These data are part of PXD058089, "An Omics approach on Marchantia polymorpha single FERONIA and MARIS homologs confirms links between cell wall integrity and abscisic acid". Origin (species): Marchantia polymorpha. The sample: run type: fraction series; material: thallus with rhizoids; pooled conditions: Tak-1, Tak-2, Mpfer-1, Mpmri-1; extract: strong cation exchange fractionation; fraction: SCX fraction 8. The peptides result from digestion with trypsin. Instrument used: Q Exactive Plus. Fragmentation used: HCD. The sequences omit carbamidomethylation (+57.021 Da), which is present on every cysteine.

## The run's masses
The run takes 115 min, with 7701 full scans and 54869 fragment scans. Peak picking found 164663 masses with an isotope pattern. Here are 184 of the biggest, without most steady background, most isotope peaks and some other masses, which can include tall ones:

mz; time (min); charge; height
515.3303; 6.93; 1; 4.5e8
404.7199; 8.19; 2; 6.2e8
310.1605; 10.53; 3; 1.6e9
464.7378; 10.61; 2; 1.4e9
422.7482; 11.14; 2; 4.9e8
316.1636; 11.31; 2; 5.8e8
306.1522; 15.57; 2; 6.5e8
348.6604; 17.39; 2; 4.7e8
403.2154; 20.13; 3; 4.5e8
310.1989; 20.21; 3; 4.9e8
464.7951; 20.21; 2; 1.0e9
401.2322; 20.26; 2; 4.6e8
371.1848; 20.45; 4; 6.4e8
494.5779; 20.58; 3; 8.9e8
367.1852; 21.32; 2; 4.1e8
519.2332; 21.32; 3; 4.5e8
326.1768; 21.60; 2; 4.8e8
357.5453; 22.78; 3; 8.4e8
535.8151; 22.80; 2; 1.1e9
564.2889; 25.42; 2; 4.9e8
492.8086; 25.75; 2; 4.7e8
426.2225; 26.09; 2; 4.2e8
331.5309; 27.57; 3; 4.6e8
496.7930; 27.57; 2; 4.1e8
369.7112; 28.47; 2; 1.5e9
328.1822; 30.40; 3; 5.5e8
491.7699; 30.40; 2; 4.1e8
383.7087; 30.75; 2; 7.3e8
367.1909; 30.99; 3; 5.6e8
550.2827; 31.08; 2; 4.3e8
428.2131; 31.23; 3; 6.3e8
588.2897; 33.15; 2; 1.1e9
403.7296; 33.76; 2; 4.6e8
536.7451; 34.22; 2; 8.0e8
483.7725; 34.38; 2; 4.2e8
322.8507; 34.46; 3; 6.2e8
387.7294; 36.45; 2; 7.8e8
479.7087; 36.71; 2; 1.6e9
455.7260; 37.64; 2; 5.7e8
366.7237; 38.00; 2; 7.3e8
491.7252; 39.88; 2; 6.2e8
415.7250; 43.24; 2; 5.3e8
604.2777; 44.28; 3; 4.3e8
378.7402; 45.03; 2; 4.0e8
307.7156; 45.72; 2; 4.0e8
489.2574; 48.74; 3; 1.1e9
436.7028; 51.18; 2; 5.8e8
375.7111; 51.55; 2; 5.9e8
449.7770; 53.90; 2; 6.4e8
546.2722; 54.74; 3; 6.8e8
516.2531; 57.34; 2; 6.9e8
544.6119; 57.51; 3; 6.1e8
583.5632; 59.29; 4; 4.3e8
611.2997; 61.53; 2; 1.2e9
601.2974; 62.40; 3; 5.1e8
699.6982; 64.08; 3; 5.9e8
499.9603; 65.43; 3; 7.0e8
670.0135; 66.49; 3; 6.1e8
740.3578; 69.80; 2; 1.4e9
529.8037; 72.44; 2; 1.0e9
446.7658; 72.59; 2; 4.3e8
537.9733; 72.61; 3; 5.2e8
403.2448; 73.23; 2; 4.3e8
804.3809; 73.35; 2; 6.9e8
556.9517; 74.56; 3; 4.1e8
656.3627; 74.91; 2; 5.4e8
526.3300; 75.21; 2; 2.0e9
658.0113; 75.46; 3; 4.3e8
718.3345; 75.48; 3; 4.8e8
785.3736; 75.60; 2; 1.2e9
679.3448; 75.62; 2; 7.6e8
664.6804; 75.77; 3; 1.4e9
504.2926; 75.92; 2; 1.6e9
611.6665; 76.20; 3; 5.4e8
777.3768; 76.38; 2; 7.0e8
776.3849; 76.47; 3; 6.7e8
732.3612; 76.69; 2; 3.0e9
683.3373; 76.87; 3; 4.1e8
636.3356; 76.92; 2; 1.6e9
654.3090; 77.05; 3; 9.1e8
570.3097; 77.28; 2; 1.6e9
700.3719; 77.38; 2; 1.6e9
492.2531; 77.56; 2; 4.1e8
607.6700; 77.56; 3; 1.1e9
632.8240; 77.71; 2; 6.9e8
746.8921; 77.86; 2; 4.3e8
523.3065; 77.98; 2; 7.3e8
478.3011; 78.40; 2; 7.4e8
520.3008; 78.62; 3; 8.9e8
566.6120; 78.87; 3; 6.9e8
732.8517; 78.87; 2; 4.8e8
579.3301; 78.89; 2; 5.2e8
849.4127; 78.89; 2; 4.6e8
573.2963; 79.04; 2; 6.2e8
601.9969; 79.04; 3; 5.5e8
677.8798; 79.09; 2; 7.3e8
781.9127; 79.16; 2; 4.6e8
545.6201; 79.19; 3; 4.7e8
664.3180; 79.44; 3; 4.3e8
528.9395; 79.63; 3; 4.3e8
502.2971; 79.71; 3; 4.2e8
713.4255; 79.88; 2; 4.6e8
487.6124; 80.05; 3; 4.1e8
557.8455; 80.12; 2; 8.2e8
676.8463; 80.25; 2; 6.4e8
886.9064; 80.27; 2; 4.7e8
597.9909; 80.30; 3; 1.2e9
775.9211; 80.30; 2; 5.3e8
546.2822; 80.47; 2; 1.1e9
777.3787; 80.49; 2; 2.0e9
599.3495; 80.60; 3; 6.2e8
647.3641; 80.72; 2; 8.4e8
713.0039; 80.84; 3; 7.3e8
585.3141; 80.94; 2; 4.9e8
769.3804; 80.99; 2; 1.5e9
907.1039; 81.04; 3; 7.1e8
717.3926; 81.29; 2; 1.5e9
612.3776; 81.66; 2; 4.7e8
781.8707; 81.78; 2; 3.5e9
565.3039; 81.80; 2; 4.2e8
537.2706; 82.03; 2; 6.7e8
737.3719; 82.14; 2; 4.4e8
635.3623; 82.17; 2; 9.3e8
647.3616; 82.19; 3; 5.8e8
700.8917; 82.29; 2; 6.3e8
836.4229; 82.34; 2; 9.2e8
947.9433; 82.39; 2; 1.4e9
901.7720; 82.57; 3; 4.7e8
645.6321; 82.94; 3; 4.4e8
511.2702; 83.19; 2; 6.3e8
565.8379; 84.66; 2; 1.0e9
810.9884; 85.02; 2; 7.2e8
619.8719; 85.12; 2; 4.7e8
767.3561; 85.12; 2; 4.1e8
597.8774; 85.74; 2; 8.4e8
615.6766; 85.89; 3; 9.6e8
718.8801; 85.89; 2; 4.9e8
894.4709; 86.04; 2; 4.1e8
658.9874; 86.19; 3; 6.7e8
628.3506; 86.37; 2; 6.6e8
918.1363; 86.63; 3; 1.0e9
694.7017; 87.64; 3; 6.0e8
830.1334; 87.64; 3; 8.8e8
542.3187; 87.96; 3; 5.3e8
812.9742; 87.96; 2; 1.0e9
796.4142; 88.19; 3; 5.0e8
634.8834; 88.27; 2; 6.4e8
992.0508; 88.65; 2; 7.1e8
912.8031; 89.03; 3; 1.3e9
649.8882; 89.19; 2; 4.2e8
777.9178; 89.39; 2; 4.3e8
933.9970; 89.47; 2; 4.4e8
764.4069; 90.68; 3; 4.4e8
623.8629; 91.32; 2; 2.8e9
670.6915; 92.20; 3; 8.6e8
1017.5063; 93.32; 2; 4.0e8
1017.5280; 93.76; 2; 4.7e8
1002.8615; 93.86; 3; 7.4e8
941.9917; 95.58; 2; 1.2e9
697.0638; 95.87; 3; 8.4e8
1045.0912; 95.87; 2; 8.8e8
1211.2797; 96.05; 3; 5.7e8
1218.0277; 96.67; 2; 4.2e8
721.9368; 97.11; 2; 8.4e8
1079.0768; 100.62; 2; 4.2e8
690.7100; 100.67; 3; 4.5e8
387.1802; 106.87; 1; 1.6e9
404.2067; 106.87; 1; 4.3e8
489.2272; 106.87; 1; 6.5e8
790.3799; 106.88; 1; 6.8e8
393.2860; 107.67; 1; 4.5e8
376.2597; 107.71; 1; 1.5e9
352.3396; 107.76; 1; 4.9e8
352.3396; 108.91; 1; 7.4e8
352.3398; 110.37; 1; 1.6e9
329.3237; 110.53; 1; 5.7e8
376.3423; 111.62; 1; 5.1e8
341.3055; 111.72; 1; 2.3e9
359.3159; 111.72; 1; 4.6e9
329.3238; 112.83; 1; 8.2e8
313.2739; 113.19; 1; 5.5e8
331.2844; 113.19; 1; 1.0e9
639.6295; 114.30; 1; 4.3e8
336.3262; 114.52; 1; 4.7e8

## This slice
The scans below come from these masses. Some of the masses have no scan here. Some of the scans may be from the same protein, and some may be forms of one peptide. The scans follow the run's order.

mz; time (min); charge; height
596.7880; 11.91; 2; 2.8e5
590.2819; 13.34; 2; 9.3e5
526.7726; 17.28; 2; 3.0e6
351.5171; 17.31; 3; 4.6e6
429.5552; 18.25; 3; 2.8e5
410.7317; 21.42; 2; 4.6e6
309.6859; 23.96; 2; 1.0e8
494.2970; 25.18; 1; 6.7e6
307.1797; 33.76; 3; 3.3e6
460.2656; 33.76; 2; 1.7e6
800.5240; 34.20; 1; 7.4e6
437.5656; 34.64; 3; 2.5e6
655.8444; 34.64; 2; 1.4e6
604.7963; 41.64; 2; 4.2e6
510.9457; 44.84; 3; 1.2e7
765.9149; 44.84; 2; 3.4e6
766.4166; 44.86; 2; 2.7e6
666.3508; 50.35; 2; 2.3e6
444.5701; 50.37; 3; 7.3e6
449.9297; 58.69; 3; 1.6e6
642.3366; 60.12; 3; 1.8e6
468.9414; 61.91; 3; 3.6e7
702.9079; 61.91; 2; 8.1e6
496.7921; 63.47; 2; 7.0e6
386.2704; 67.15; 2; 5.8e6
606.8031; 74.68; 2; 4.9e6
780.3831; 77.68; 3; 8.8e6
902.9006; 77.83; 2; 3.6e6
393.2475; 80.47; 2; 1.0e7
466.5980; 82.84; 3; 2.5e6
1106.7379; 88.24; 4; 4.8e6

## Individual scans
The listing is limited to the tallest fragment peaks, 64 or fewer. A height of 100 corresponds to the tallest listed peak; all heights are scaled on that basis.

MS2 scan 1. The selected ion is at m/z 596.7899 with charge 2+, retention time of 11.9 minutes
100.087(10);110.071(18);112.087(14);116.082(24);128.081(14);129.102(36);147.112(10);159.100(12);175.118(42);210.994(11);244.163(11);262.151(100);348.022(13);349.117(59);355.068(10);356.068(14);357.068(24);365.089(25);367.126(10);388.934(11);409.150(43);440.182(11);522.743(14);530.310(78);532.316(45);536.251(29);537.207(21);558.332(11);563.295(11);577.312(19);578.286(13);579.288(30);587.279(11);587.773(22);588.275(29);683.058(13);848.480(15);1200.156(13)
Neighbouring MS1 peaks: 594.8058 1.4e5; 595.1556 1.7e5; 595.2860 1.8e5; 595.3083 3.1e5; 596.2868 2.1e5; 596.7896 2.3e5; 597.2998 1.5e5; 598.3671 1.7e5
Identified fragments: nothing assigned
Putative IDs: not identified

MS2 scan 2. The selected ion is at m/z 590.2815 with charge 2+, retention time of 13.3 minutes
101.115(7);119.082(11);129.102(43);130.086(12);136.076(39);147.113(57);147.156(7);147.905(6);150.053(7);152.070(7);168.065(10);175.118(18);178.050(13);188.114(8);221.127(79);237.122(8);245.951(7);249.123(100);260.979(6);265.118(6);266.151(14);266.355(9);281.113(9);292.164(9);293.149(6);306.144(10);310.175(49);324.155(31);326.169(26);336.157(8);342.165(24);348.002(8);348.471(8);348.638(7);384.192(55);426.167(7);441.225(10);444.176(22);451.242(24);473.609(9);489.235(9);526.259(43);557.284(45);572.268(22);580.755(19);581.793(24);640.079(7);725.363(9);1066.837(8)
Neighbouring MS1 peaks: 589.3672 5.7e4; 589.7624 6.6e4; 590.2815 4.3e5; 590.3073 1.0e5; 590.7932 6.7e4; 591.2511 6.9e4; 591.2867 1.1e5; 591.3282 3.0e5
Identified fragments: nothing assigned
Putative IDs: none found

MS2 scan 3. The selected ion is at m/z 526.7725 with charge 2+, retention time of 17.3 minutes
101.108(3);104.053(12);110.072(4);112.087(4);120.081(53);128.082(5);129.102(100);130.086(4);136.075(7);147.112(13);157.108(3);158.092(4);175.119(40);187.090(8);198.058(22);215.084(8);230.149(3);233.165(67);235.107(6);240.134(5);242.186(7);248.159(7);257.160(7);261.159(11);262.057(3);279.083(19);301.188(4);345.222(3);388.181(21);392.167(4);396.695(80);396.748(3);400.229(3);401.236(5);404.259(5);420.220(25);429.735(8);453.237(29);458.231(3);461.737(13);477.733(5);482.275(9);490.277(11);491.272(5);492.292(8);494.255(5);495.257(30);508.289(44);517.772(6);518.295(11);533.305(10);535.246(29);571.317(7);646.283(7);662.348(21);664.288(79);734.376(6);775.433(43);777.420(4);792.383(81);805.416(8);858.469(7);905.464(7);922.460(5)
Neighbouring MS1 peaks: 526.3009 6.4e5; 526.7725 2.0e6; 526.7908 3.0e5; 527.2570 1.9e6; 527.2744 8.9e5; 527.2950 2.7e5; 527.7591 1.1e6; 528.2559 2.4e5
Identified fragments:
792.383	y(7)
396.695	y(7)²⁺
664.288	y(6)
233.165	a(2)
120.081	imm F
175.119	y(1)
535.246	y(5)
453.237	y(8)²⁺
420.220	y(4)
388.181	y(7)-NH3²⁺
518.295	b(4)
261.159	b(2)
905.464	y(8)
646.283	y(6)-H2O
242.186	internal LK
112.087	imm R-NH3
158.092	y(1)-NH3
101.108	imm K
157.108	y(1)-H2O
Putative IDs:
#1 FLKEDSASR - almost certain, 99%
Likely also present: MM[Oxidation]IEETKR (2+, m/z 527.26): b(2) 279.083, b(3) 392.167, y(3) 404.259, y(4) 533.305, y(5) 662.348, y(6) 775.433, y(7) 922.460

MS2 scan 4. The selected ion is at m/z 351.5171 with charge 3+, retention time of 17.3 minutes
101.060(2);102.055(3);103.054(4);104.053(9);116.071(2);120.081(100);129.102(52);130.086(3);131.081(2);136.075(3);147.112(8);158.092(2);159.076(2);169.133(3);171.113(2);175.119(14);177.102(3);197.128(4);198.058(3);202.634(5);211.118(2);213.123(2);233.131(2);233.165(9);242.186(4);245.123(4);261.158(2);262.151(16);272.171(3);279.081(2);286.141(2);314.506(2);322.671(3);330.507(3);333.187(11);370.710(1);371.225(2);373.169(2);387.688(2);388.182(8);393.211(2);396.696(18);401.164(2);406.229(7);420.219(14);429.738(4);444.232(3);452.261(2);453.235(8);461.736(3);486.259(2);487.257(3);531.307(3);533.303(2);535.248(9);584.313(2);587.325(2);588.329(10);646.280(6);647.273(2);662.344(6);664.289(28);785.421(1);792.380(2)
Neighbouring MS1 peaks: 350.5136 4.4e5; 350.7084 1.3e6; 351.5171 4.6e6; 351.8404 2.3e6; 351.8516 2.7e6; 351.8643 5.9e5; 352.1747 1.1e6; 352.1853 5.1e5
The same neutral mass as scan 3, at another charge and at about the same time. Recurring here: that scan's b(2), y(1), y(4), y(5), y(6), y(7), y(7)²⁺ and y(8)²⁺.
Identified fragments:
120.081	imm F
664.289	y(6)
396.696	y(7)²⁺
262.151	y(2)
420.219	y(4)
175.119	y(1)
333.187	y(3)
535.248	y(5)
233.165	a(2)
453.235	y(8)²⁺
388.182	y(7)-NH3²⁺
646.280	y(6)-H2O
242.186	internal LK
245.123	y(2)-NH3
102.055	imm E
444.232	y(8)-H2O²⁺
158.092	y(1)-NH3
373.169	internal KED
131.081	internal SA-CO
387.688	b(7)-NH3²⁺
159.076	internal SA
371.225	internal LKE
486.259	internal LKED
261.158	b(2)
792.380	y(7)
Putative IDs:
#1 FLKEDSASR - almost certain, 99%

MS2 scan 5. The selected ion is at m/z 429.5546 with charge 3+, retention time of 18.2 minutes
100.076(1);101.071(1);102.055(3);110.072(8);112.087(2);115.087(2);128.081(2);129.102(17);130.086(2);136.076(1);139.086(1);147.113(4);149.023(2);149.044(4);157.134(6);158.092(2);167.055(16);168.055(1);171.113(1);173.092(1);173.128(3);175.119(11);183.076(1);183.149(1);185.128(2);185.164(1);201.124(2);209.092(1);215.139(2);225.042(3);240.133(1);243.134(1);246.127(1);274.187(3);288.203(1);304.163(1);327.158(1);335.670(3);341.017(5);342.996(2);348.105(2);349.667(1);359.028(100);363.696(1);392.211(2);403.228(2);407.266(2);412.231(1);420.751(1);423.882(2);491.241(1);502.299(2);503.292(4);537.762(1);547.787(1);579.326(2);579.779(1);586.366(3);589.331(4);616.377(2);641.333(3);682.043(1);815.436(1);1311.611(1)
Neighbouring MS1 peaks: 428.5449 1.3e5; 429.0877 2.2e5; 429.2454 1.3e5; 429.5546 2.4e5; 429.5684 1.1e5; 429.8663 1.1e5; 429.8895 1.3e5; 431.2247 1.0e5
Identified fragments:
175.119	y(1)
110.072	imm H
589.331	y(5)
274.187	y(2)
102.055	imm E
158.092	y(1)-NH3
423.882	precursor-NH3³⁺
502.299	y(4)
403.228	y(3)
392.211	y(7)²⁺
112.087	imm R-NH3
363.696	y(6)²⁺
579.779	y(10)²⁺
349.667	b(6)²⁺
Putative IDs:
#1 KLM[Oxidation]DGHSVEVR - highly likely, 90%

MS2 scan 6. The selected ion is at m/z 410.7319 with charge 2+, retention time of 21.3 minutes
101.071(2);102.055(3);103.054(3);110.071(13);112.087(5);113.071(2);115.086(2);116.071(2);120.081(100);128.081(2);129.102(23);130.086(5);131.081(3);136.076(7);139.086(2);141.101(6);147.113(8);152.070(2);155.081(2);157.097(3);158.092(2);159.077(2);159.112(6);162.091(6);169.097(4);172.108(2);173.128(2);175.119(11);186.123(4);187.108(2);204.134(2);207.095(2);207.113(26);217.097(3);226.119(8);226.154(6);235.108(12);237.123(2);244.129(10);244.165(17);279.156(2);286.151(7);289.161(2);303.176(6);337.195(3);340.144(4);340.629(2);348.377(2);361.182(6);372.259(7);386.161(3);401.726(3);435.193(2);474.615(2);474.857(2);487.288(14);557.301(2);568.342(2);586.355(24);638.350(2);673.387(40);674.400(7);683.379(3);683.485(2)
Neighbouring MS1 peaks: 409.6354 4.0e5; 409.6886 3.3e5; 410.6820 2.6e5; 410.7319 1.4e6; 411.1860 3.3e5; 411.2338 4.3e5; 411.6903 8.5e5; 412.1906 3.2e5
Identified fragments:
120.081	imm F
673.387	y(6)
207.113	a(2)
586.355	y(5)
129.102	y(1)-H2O
244.165	y(2)
487.288	y(4)
235.108	b(2)
244.129	internal DK
147.113	y(1)
372.259	y(3)
226.154	y(2)-H2O
159.112	internal SV-CO
130.086	y(1)-NH3
169.097	internal SV-H2O
217.097	b(2)-H2O
401.726	precursor-H2O²⁺
337.195	y(6)²⁺
187.108	internal SV
568.342	y(5)-H2O
Putative IDs:
#1 FSVDKPK - almost certain, 99%

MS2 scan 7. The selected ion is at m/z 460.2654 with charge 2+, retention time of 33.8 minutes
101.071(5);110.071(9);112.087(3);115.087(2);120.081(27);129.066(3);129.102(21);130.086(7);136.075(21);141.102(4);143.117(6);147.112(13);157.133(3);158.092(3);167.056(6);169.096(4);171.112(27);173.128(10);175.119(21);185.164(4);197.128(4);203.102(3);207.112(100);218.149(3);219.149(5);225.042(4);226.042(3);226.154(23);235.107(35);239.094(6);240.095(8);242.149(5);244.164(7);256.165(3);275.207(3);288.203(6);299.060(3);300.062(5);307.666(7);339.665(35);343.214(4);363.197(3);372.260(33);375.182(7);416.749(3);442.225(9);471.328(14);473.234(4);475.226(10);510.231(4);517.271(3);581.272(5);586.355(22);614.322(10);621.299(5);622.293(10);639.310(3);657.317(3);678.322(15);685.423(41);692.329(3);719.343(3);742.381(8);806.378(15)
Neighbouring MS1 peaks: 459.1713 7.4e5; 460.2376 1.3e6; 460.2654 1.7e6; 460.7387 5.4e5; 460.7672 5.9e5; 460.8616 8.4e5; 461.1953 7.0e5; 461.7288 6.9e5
Identified fragments:
207.112	a(2)
685.423	y(6)
235.107	b(2)
372.260	y(3)
120.081	imm F
226.154	internal PK
586.355	y(5)
129.102	y(1)-H2O
471.328	y(4)
147.112	y(1)
130.086	y(1)-NH3
197.128	internal VP
343.214	y(6)²⁺
416.749	y(7)²⁺
275.207	y(2)
Putative IDs:
#1 SFVDVPKK - almost certain, 99%

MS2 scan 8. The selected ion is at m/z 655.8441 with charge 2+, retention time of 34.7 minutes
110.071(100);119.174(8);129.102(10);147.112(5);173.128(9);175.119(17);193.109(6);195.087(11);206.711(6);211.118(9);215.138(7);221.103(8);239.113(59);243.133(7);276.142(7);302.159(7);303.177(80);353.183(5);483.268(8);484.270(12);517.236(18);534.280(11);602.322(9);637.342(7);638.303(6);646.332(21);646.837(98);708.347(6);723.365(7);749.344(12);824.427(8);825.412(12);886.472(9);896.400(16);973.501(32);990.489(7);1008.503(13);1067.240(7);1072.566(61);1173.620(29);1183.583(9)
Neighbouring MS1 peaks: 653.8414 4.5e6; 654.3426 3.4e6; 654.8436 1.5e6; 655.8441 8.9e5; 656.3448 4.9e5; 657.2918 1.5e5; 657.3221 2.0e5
Identified fragments:
110.071	imm H
646.837	precursor-H2O²⁺
303.177	y(2)
1072.566	y(10)
239.113	b(2)
973.501	y(9)
1173.620	y(11)
175.119	y(1)
1008.503	b(10)
602.322	y(5)
211.118	a(2)
886.472	y(8)
221.103	b(2)-H2O
990.489	b(10)-H2O
Putative IDs:
#1 HTVSGNLALDQR - almost certain, 99%

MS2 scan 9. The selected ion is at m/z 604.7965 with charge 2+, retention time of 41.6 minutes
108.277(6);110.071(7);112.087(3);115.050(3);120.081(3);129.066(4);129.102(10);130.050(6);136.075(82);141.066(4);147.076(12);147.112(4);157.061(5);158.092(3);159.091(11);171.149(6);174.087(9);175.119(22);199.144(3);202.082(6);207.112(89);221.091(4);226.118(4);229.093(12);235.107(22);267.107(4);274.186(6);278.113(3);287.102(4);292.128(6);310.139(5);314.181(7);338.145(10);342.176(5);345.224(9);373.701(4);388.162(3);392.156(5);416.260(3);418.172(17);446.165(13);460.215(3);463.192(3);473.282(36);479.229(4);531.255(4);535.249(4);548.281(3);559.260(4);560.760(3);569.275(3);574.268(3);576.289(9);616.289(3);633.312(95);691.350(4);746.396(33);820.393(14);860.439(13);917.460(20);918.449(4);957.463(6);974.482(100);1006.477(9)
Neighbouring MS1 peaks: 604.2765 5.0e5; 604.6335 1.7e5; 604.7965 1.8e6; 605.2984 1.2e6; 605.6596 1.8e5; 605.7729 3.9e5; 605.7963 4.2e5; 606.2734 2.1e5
Identified fragments:
974.482	y(10)
633.312	y(6)
207.112	a(2)
136.075	imm Y
473.282	y(5)
746.396	y(7)
235.107	b(2)
175.119	y(1)
917.460	y(9)
860.439	y(8)
446.165	b(5)-NH3
229.093	internal GGN
345.224	y(3)
292.128	b(3)
274.186	y(2)
957.463	y(10)-NH3
392.156	internal YGGN
342.176	internal GGNI
373.701	y(7)²⁺
221.091	internal YG
479.229	y(10)-NH3²⁺
129.066	internal GA
115.050	internal GG
388.162	internal NIC
463.192	b(5)
560.760	y(11)-NH3²⁺
416.260	y(4)
616.289	y(6)-NH3
569.275	y(11)²⁺
278.113	internal YGG
158.092	y(1)-NH3
112.087	imm R-NH3
Putative IDs:
#1 AYGGNICGAAVR - almost certain, 99%

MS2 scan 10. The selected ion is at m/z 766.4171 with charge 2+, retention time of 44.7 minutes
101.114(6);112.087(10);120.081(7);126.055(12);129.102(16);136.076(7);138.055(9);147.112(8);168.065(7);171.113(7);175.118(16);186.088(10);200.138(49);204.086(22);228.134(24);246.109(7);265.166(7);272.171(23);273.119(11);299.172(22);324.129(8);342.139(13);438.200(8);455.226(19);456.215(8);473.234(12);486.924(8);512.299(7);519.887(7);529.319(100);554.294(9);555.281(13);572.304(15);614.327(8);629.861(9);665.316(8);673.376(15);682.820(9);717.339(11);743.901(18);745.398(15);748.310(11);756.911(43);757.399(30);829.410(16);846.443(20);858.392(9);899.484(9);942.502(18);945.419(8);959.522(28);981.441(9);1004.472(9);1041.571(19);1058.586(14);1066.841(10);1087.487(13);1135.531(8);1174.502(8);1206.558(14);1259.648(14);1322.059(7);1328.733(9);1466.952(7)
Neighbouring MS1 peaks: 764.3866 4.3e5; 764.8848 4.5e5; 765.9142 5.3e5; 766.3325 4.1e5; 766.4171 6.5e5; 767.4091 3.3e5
Identified fragments:
529.319	y(4)
756.911	precursor-H2O²⁺
757.399	precursor-NH3²⁺
959.522	y(8)
272.171	y(2)
846.443	y(7)
455.226	b(5)-H2O
1041.571	y(9)-NH3
942.502	y(8)-NH3
175.118	y(1)
829.410	y(7)-NH3
745.398	y(6)
572.304	b(6)
673.376	y(12)²⁺
1058.586	y(9)
1259.648	b(12)
342.139	b(4)-H2O
555.281	b(6)-NH3
473.234	b(5)
273.119	b(3)
186.088	b(2)
112.087	imm R-NH3
629.861	y(11)²⁺
1328.733	y(12)-NH3
554.294	b(6)-H2O
456.215	b(5)-NH3
512.299	y(4)-NH3
Putative IDs:
#1 ANSSLVLTTDTRPR selected as M+1 - almost certain, 99%

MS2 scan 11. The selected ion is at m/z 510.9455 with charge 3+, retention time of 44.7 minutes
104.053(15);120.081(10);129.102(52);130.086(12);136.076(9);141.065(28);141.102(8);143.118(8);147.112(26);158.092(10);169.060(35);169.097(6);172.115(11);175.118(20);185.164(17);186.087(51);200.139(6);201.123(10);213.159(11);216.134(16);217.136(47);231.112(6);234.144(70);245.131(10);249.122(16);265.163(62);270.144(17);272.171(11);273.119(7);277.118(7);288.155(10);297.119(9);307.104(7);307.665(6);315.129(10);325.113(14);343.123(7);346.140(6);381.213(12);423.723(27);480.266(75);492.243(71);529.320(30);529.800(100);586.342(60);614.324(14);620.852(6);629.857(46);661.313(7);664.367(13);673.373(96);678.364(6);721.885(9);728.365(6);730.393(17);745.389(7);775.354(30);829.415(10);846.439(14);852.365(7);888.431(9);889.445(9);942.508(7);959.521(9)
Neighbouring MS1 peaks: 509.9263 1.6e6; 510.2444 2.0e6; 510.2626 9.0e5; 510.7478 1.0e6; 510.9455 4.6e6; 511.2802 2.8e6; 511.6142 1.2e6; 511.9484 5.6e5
Identified fragments:
529.800	y(9)²⁺
673.373	y(12)²⁺
480.266	y(8)²⁺
265.163	y(4)²⁺
586.342	y(10)²⁺
186.087	b(2)
629.857	y(11)²⁺
169.060	b(2)-NH3
529.320	y(4)
423.723	y(7)²⁺
175.118	y(1)
730.393	y(13)²⁺
185.164	internal LV-CO
270.144	internal SSL-H2O
846.439	y(7)
664.367	y(12)-H2O²⁺
213.159	internal LV
272.171	y(2)
201.123	internal SL
158.092	a(2)
829.415	y(7)-NH3
288.155	internal SSL
959.521	y(8)
721.885	y(13)-NH3²⁺
343.123	b(4)-NH3
273.119	b(3)
745.389	y(6)
728.365	y(6)-NH3
620.852	y(11)-H2O²⁺
Putative IDs:
#1 ANSSLVLTTDTRPR - almost certain, 99%

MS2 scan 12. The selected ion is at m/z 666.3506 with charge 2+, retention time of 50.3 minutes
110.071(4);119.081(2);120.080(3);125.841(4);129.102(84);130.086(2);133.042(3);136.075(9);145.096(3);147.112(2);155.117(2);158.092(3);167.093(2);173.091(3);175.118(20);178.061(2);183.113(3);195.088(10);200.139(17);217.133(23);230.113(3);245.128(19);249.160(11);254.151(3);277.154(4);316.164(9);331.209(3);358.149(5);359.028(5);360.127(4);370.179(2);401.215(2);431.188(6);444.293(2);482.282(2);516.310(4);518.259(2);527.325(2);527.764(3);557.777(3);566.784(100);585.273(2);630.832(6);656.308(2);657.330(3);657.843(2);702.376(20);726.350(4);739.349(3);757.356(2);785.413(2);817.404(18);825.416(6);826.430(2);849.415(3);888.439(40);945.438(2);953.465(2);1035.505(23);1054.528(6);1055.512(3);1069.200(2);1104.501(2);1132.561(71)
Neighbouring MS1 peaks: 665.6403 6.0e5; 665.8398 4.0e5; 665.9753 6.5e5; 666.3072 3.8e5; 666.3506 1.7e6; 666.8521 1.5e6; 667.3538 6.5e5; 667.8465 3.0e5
Identified fragments:
566.784	y(10)²⁺
1132.561	y(10)
888.439	y(8)
217.133	internal PF-CO
1035.505	y(9)
702.376	y(6)
175.118	y(1)
245.128	internal PF
817.404	y(7)
200.139	b(2)
316.164	internal PFA
630.832	y(11)²⁺
431.188	internal PFAD
516.310	y(4)
557.777	y(10)-H2O²⁺
183.113	b(2)-NH3
120.080	imm F
158.092	y(1)-NH3
945.438	b(9)
518.259	y(9)²⁺
657.843	precursor-NH3²⁺
Putative IDs:
#1 AKPFADGEELVR - almost certain, 99%

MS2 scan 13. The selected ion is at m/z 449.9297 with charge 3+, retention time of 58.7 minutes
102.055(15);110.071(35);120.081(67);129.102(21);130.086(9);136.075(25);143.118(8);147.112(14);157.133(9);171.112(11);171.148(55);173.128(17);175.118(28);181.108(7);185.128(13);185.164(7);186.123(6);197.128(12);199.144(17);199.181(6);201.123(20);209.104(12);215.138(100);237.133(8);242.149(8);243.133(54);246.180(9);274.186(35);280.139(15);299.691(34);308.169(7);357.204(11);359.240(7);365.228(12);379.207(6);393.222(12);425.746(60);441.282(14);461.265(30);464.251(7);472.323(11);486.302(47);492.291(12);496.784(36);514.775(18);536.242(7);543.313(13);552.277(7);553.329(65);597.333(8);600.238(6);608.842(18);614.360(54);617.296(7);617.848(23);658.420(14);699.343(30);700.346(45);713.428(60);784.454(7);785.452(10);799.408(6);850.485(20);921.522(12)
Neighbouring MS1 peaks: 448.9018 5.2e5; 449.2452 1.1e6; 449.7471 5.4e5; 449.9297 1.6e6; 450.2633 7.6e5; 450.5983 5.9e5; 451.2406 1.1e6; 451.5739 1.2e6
Identified fragments:
215.138	a(2)
553.329	y(10)²⁺
425.746	y(7)²⁺
713.428	y(6)
243.133	b(2)
614.360	y(5)
486.302	y(4)
496.784	y(9)²⁺
110.071	imm H
461.265	y(8)²⁺
175.118	y(1)
617.848	y(11)²⁺
850.485	y(7)
608.842	y(11)-H2O²⁺
280.139	internal AAH
102.055	imm E
185.128	internal LA
209.104	internal AH
393.222	internal LAAH
921.522	y(8)
157.133	internal LA-CO
237.133	internal HV
597.333	y(5)-NH3
181.108	internal AH-CO
308.169	internal AHV
379.207	internal AAHV
186.123	y(3)-H2O²⁺
Putative IDs:
#1 LELAAHVQPITR - almost certain, 99%

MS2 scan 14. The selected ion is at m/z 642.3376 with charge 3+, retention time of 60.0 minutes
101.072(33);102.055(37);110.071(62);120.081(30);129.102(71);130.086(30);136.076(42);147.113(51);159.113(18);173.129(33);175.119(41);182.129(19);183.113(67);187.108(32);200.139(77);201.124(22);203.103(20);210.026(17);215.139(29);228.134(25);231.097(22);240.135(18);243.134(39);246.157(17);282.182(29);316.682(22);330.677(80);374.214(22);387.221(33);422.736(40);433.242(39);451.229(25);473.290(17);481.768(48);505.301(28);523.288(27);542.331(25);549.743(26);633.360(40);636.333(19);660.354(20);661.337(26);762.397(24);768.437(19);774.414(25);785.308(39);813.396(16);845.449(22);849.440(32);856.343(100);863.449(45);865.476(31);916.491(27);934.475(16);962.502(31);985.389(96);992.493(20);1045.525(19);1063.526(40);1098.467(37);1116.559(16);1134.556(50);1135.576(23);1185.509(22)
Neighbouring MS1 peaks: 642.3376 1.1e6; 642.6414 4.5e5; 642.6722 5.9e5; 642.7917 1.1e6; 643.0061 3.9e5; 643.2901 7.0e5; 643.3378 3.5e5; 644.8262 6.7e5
Identified fragments:
330.677	b(6)-H2O²⁺
200.139	a(2)
129.102	y(1)-H2O
183.113	internal SI-H2O
110.071	imm H
147.113	y(1)
1134.556	y(11)
863.449	y(8)
422.736	b(8)-H2O²⁺
1063.526	y(10)
633.360	y(6)
243.134	internal LE
102.055	imm E
387.221	y(4)-NH3
173.129	internal SI-CO
101.072	a(1)
849.440	y(16)²⁺
130.086	y(1)-NH3
215.139	internal LE-CO
505.301	y(5)
916.491	b(9)-NH3
523.288	b(5)-H2O
661.337	b(6)-NH3
228.134	b(2)
774.414	b(7)-NH3
451.229	internal LEAH
762.397	y(7)
845.449	b(8)-NH3
201.124	internal SI
231.097	internal ET
203.103	internal ET-CO
992.493	y(9)
660.354	b(6)-H2O
636.333	precursor-H2O³⁺
1045.525	b(10)-NH3
1116.559	y(11)-H2O
Putative IDs:
#1 QVLEAHLAAETEQTGSIK - almost certain, 99%

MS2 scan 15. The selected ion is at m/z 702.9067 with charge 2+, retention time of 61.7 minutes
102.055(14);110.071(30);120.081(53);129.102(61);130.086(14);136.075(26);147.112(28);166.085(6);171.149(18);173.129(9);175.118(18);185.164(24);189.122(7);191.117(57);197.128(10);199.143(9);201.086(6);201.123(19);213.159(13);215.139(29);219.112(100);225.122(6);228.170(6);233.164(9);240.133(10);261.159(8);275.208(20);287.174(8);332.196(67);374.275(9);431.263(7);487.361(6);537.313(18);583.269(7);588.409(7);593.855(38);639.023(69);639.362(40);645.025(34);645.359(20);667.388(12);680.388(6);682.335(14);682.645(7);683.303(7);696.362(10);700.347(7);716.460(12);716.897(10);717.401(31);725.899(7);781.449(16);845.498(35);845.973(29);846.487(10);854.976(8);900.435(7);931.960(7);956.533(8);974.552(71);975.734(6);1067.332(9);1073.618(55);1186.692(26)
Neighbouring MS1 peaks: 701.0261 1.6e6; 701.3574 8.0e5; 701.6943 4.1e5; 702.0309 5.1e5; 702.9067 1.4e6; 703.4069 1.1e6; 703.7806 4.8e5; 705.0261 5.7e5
Identified fragments:
219.112	b(2)
974.552	y(8)
332.196	b(3)
129.102	y(1)-H2O
191.117	a(2)
1073.618	y(9)
120.081	imm F
593.855	y(10)²⁺
215.139	internal TI
147.112	y(1)
1186.692	y(10)
185.164	internal LV-CO
275.208	y(2)
537.313	y(9)²⁺
102.055	imm E
130.086	y(1)-NH3
213.159	internal LV
716.460	y(6)
667.388	y(11)²⁺
197.128	internal TI-H2O
374.275	y(3)
233.164	internal FL-CO
261.159	internal FL
956.533	y(8)-H2O
431.263	b(4)
900.435	b(8)-H2O
588.409	y(5)
228.170	internal VK
487.361	y(4)
Putative IDs:
#1 AFLVEEQTIVKK - almost certain, 99%

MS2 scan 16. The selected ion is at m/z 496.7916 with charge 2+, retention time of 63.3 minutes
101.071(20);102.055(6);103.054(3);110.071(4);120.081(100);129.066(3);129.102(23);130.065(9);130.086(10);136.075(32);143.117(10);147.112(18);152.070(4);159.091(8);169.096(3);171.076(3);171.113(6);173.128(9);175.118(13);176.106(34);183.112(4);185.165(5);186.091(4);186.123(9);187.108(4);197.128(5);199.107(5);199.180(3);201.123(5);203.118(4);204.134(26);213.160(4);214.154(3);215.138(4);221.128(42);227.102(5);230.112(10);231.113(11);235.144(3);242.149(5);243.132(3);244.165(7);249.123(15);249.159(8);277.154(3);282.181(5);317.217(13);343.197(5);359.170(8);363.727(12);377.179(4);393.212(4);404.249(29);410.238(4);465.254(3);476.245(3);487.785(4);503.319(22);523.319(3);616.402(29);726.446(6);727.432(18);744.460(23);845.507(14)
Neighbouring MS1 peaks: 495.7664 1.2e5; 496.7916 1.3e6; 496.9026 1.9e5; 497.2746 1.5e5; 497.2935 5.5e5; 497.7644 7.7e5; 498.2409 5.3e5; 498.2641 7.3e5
Identified fragments:
120.081	imm F
221.128	a(2)
404.249	y(4)
616.402	y(6)
204.134	y(2)
129.102	y(1)-H2O
744.460	y(7)
503.319	y(5)
101.071	imm Q
147.112	y(1)
727.432	y(7)-NH3
249.123	b(2)
845.507	y(8)
317.217	y(3)
363.727	y(7)-H2O²⁺
231.113	b(2)-H2O
230.112	internal TQ
143.117	internal IG-CO
130.086	y(1)-NH3
173.128	internal SI-CO
186.123	y(2)-H2O
359.170	b(3)-H2O
726.446	y(7)-H2O
171.113	internal IG
185.165	internal LV-CO
242.149	internal QL
201.123	internal SI
343.197	internal TQL
377.179	b(3)
187.108	y(2)-NH3
183.112	internal SI-H2O
487.785	precursor-H2O²⁺
213.160	internal LV
214.154	internal QL-CO
Putative IDs:
#1 FTQLVSIGK - almost certain, 99%

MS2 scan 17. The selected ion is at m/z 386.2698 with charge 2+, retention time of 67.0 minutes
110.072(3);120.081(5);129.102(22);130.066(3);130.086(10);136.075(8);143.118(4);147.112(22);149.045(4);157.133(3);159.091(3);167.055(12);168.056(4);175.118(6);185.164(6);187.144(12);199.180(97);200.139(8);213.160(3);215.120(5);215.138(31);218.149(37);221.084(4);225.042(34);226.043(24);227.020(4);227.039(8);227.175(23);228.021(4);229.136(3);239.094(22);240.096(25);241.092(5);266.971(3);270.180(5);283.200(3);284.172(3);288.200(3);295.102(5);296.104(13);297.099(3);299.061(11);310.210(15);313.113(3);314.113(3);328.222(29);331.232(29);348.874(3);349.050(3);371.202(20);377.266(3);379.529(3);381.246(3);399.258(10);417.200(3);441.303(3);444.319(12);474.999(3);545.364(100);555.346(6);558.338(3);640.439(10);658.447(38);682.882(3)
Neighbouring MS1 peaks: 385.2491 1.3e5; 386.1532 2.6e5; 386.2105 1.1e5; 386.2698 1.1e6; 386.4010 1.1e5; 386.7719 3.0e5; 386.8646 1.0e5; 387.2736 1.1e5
Identified fragments:
545.364	y(5)
199.180	a(2)
658.447	y(6)
218.149	y(2)
215.138	internal LT
331.232	y(3)
328.222	b(3)
227.175	b(2)
129.102	y(1)-H2O
147.112	y(1)
310.210	b(3)-H2O
187.144	internal LT-CO
444.319	y(4)
130.086	y(1)-NH3
640.439	y(6)-H2O
399.258	internal TLLA
200.139	y(2)-H2O
377.266	precursor-H2O²⁺
441.303	b(4)
Putative IDs:
#1 LLTLLAK - highly likely, 95%

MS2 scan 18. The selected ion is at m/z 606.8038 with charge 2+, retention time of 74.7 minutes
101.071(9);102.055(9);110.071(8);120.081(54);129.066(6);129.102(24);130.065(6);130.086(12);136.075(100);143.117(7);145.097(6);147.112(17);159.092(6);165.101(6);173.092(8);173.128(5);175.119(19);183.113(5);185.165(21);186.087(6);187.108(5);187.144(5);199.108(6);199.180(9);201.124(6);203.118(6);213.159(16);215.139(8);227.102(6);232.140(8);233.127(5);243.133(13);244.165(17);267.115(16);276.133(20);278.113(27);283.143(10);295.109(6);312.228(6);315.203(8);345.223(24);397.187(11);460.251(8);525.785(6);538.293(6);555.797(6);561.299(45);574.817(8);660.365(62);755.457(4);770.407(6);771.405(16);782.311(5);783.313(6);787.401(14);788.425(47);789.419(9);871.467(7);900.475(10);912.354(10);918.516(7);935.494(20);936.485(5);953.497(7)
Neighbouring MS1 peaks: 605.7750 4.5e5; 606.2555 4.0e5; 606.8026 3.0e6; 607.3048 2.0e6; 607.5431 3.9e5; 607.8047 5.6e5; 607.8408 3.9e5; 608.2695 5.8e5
Identified fragments:
136.075	imm Y
660.365	y(6)
120.081	imm F
788.425	y(7)
561.299	y(5)
278.113	b(3)
345.223	y(3)
276.133	internal FQ
935.494	y(8)
175.119	y(1)
771.405	y(7)-NH3
101.071	imm Q
232.140	y(2)
460.251	y(4)
201.124	internal VT
770.407	y(7)-H2O
183.113	internal VT-H2O
173.128	internal VT-CO
Putative IDs:
#1 GGYFQVTDLGR - almost certain, 99%

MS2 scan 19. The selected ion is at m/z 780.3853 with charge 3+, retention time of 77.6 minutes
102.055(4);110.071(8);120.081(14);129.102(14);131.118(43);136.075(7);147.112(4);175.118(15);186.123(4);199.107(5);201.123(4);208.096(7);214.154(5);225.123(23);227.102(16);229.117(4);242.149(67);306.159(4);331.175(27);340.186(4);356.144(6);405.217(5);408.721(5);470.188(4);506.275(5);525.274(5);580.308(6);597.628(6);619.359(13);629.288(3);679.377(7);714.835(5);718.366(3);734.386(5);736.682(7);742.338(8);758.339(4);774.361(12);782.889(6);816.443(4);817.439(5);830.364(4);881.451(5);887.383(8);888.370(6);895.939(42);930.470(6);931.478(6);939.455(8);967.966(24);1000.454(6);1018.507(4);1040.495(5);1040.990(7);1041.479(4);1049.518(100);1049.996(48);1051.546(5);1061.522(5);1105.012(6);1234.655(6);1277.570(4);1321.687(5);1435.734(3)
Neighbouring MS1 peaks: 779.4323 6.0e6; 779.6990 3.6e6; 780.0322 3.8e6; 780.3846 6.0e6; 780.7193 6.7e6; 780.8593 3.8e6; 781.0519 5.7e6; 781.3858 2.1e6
Identified fragments:
242.149	b(2)
895.939	y(16)²⁺
967.966	b(18)²⁺
225.123	b(2)-NH3
227.102	internal PE
175.118	y(1)
120.081	imm F
619.359	y(5)
939.455	y(17)²⁺
887.383	b(8)-NH3
1040.990	y(19)-NH3²⁺
136.075	imm Y
1234.655	y(11)
356.144	internal PEE
782.889	y(14)²⁺
1105.012	y(20)-NH3²⁺
734.386	y(6)
214.154	a(2)
1321.687	y(12)
1040.495	y(19)-H2O²⁺
405.217	b(3)
525.274	y(9)²⁺
881.451	y(7)
506.275	y(4)
199.107	internal PE-CO
306.159	y(2)
758.339	b(7)-NH3
102.055	imm E
470.188	internal PEEN
186.123	internal GK
229.117	internal DI
201.123	internal TV
1435.734	y(13)
718.366	y(13)²⁺
629.288	b(6)-NH3
Putative IDs:
#1 LQYGSPEENSGKPAFDITVMR - almost certain, 99%

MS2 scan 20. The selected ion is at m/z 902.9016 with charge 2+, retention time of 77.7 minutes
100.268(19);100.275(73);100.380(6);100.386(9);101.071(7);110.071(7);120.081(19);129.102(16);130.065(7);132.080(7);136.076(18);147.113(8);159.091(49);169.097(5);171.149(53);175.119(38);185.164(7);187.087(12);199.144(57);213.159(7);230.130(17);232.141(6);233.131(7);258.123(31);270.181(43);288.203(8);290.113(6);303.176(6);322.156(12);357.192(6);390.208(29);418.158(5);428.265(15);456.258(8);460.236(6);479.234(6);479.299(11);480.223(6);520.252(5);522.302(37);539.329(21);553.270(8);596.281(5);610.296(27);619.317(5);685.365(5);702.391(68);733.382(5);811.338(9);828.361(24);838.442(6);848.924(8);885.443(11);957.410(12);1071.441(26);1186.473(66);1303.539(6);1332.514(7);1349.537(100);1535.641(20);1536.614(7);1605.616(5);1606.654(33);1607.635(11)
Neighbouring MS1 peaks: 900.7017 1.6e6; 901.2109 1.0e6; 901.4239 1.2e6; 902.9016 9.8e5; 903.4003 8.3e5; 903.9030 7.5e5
Identified fragments: nothing assigned
Putative IDs: none found

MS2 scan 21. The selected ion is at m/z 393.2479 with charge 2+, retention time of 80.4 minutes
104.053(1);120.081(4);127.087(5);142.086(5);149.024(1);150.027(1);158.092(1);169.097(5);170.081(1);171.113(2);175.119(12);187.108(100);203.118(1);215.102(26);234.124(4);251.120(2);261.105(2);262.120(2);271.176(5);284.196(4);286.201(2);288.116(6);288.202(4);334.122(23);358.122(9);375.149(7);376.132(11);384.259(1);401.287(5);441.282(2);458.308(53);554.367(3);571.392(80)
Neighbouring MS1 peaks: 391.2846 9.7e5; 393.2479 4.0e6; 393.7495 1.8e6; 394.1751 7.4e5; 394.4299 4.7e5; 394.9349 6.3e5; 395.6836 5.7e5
Identified fragments:
187.108	a(2)
571.392	y(5)
458.308	y(4)
215.102	b(2)
175.119	y(1)
401.287	y(3)
271.176	y(2)-NH3
284.196	internal LGL
288.202	y(2)
554.367	y(5)-NH3
441.282	y(4)-NH3
171.113	internal LG
286.201	y(5)²⁺
384.259	y(3)-NH3
158.092	y(1)-NH3
Putative IDs:
#1 DVLGLLR - almost certain, 99%

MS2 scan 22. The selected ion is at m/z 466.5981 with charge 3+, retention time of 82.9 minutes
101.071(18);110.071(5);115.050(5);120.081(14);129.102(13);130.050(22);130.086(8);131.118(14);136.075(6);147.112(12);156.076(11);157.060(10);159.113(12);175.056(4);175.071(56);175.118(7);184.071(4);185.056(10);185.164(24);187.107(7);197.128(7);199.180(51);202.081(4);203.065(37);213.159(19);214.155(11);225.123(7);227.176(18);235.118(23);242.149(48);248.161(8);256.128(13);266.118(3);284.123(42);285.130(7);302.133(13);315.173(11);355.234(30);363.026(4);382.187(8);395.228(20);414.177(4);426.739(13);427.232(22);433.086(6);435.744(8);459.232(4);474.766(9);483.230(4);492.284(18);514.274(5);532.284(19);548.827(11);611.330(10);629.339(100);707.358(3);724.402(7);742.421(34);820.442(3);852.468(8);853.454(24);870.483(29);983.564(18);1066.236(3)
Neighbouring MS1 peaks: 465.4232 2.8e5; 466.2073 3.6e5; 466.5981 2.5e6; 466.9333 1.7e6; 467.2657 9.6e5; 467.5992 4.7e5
Identified fragments:
629.339	y(5)
175.071	a(2)
199.180	internal LL-CO
242.149	internal LQ
284.123	b(3)-H2O
203.065	b(2)
742.421	y(6)
355.234	internal LLQ
870.483	y(7)
853.454	y(7)-NH3
185.164	internal VL-CO
235.118	internal PH
427.232	y(7)-NH3²⁺
395.228	y(3)
532.284	y(4)
213.159	internal VL
101.071	imm Q
227.176	internal LL
492.284	y(8)²⁺
983.564	y(8)
120.081	imm F
426.739	y(7)-H2O²⁺
129.102	y(1)-H2O
302.133	b(3)
159.113	internal SV-CO
147.112	y(1)
315.173	y(5)²⁺
548.827	y(9)²⁺
214.155	internal LQ-CO
185.056	b(2)-H2O
611.330	y(5)-H2O
852.468	y(7)-H2O
382.187	internal PHF
248.161	y(2)
130.086	y(1)-NH3
435.744	y(7)²⁺
187.107	internal SV
110.071	imm H
514.274	y(4)-H2O
483.230	internal PHFT
Putative IDs:
#1 DSVLLQLPHFTK - almost certain, 99%

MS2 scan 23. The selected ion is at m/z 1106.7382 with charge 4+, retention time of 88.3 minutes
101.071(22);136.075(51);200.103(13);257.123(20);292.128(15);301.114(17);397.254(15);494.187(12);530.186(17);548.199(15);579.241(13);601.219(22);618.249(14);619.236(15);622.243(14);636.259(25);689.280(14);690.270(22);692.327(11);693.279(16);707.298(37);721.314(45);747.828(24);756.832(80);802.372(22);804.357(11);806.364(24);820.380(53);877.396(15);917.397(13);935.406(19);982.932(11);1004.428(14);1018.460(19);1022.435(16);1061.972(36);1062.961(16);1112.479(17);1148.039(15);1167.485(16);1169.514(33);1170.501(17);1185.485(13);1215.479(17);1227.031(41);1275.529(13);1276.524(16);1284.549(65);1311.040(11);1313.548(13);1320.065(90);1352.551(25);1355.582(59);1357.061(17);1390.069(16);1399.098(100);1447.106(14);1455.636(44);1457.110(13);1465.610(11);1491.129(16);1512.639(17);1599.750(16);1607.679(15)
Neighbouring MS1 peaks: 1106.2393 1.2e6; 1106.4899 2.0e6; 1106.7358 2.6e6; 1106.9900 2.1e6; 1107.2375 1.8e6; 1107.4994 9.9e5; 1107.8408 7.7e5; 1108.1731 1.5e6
Identified fragments: nothing assigned
Putative IDs: unidentified

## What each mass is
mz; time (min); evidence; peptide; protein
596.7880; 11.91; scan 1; unlabelled; -
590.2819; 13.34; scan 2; unlabelled; -
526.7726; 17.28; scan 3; FLKEDSASR; RNA helicase (A0A176VG96)
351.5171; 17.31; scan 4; FLKEDSASR; RNA helicase (A0A176VG96)
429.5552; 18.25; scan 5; KLM[Oxidation]DGHSVEVR; Acyl-coenzyme A oxidase (A0A176WTU5)
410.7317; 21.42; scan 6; FSVDKPK; RNA helicase (A0A176VG96)
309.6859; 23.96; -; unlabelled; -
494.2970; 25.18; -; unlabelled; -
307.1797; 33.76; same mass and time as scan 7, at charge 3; SFVDVPKK; RNA helicase (A0A176VG96)
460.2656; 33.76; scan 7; SFVDVPKK; RNA helicase (A0A176VG96)
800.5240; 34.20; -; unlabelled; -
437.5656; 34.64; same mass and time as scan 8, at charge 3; HTVSGNLALDQR; RNA helicase (A0A176VG96)
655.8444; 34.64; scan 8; HTVSGNLALDQR; RNA helicase (A0A176VG96)
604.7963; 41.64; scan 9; AYGGNICGAAVR; 60S ribosomal protein L34 (A0A176WNY9)
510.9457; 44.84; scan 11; ANSSLVLTTDTRPR; RNA helicase (A0A176VG96)
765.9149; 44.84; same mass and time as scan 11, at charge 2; ANSSLVLTTDTRPR; RNA helicase (A0A176VG96)
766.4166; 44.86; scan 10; ANSSLVLTTDTRPR selected as M+1; RNA helicase (A0A176VG96)
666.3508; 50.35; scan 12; AKPFADGEELVR; RNA helicase (A0A176VG96)
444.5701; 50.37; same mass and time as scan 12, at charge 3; AKPFADGEELVR; RNA helicase (A0A176VG96)
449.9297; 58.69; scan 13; LELAAHVQPITR; RNA helicase (A0A176VG96)
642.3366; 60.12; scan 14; QVLEAHLAAETEQTGSIK; Acyl-coenzyme A oxidase (A0A176WTU5)
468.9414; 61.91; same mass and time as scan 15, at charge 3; AFLVEEQTIVKK; 60S ribosomal protein L34 (A0A176WNY9)
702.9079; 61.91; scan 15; AFLVEEQTIVKK; 60S ribosomal protein L34 (A0A176WNY9)
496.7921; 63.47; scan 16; FTQLVSIGK; RNA helicase (A0A176VG96)
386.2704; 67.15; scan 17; LLTLLAK; Acyl-coenzyme A oxidase (A0A176WTU5)
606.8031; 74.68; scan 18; GGYFQVTDLGR; RNA helicase (A0A176VG96)
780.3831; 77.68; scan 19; LQYGSPEENSGKPAFDITVMR; Acyl-coenzyme A oxidase (A0A176WTU5)
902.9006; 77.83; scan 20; unlabelled; -
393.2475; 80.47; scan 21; DVLGLLR; Acyl-coenzyme A oxidase (A0A176WTU5)
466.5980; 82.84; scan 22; DSVLLQLPHFTK; RNA helicase (A0A176VG96)
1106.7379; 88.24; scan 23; unlabelled; -

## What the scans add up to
- Scans 3, 4, 6, 7, 8, 10, 11, 12, 13, 16, 18 and 22: 10 peptides of RNA helicase (AXG93_1130s1780, A0A176VG96). These scans cover residues 21-34, 86-93, 182-190, 478-489, 777-785, 1002-1012, 1210-1221, 1907-1913, 1932-1943 and 1987-1998 of its 2178 residues.
- Scans 5, 14, 17, 19 and 21: 5 peptides of Acyl-coenzyme A oxidase (AXG93_1154s1820, A0A176WTU5). These scans cover residues 36-67, 387-393 and 579-603 of its 678 residues.
- Scans 9 and 15: 2 peptides of 60S ribosomal protein L34 (AXG93_1593s1540, A0A176WNY9). These scans cover residues 120-131 and 137-148 of its 165 residues.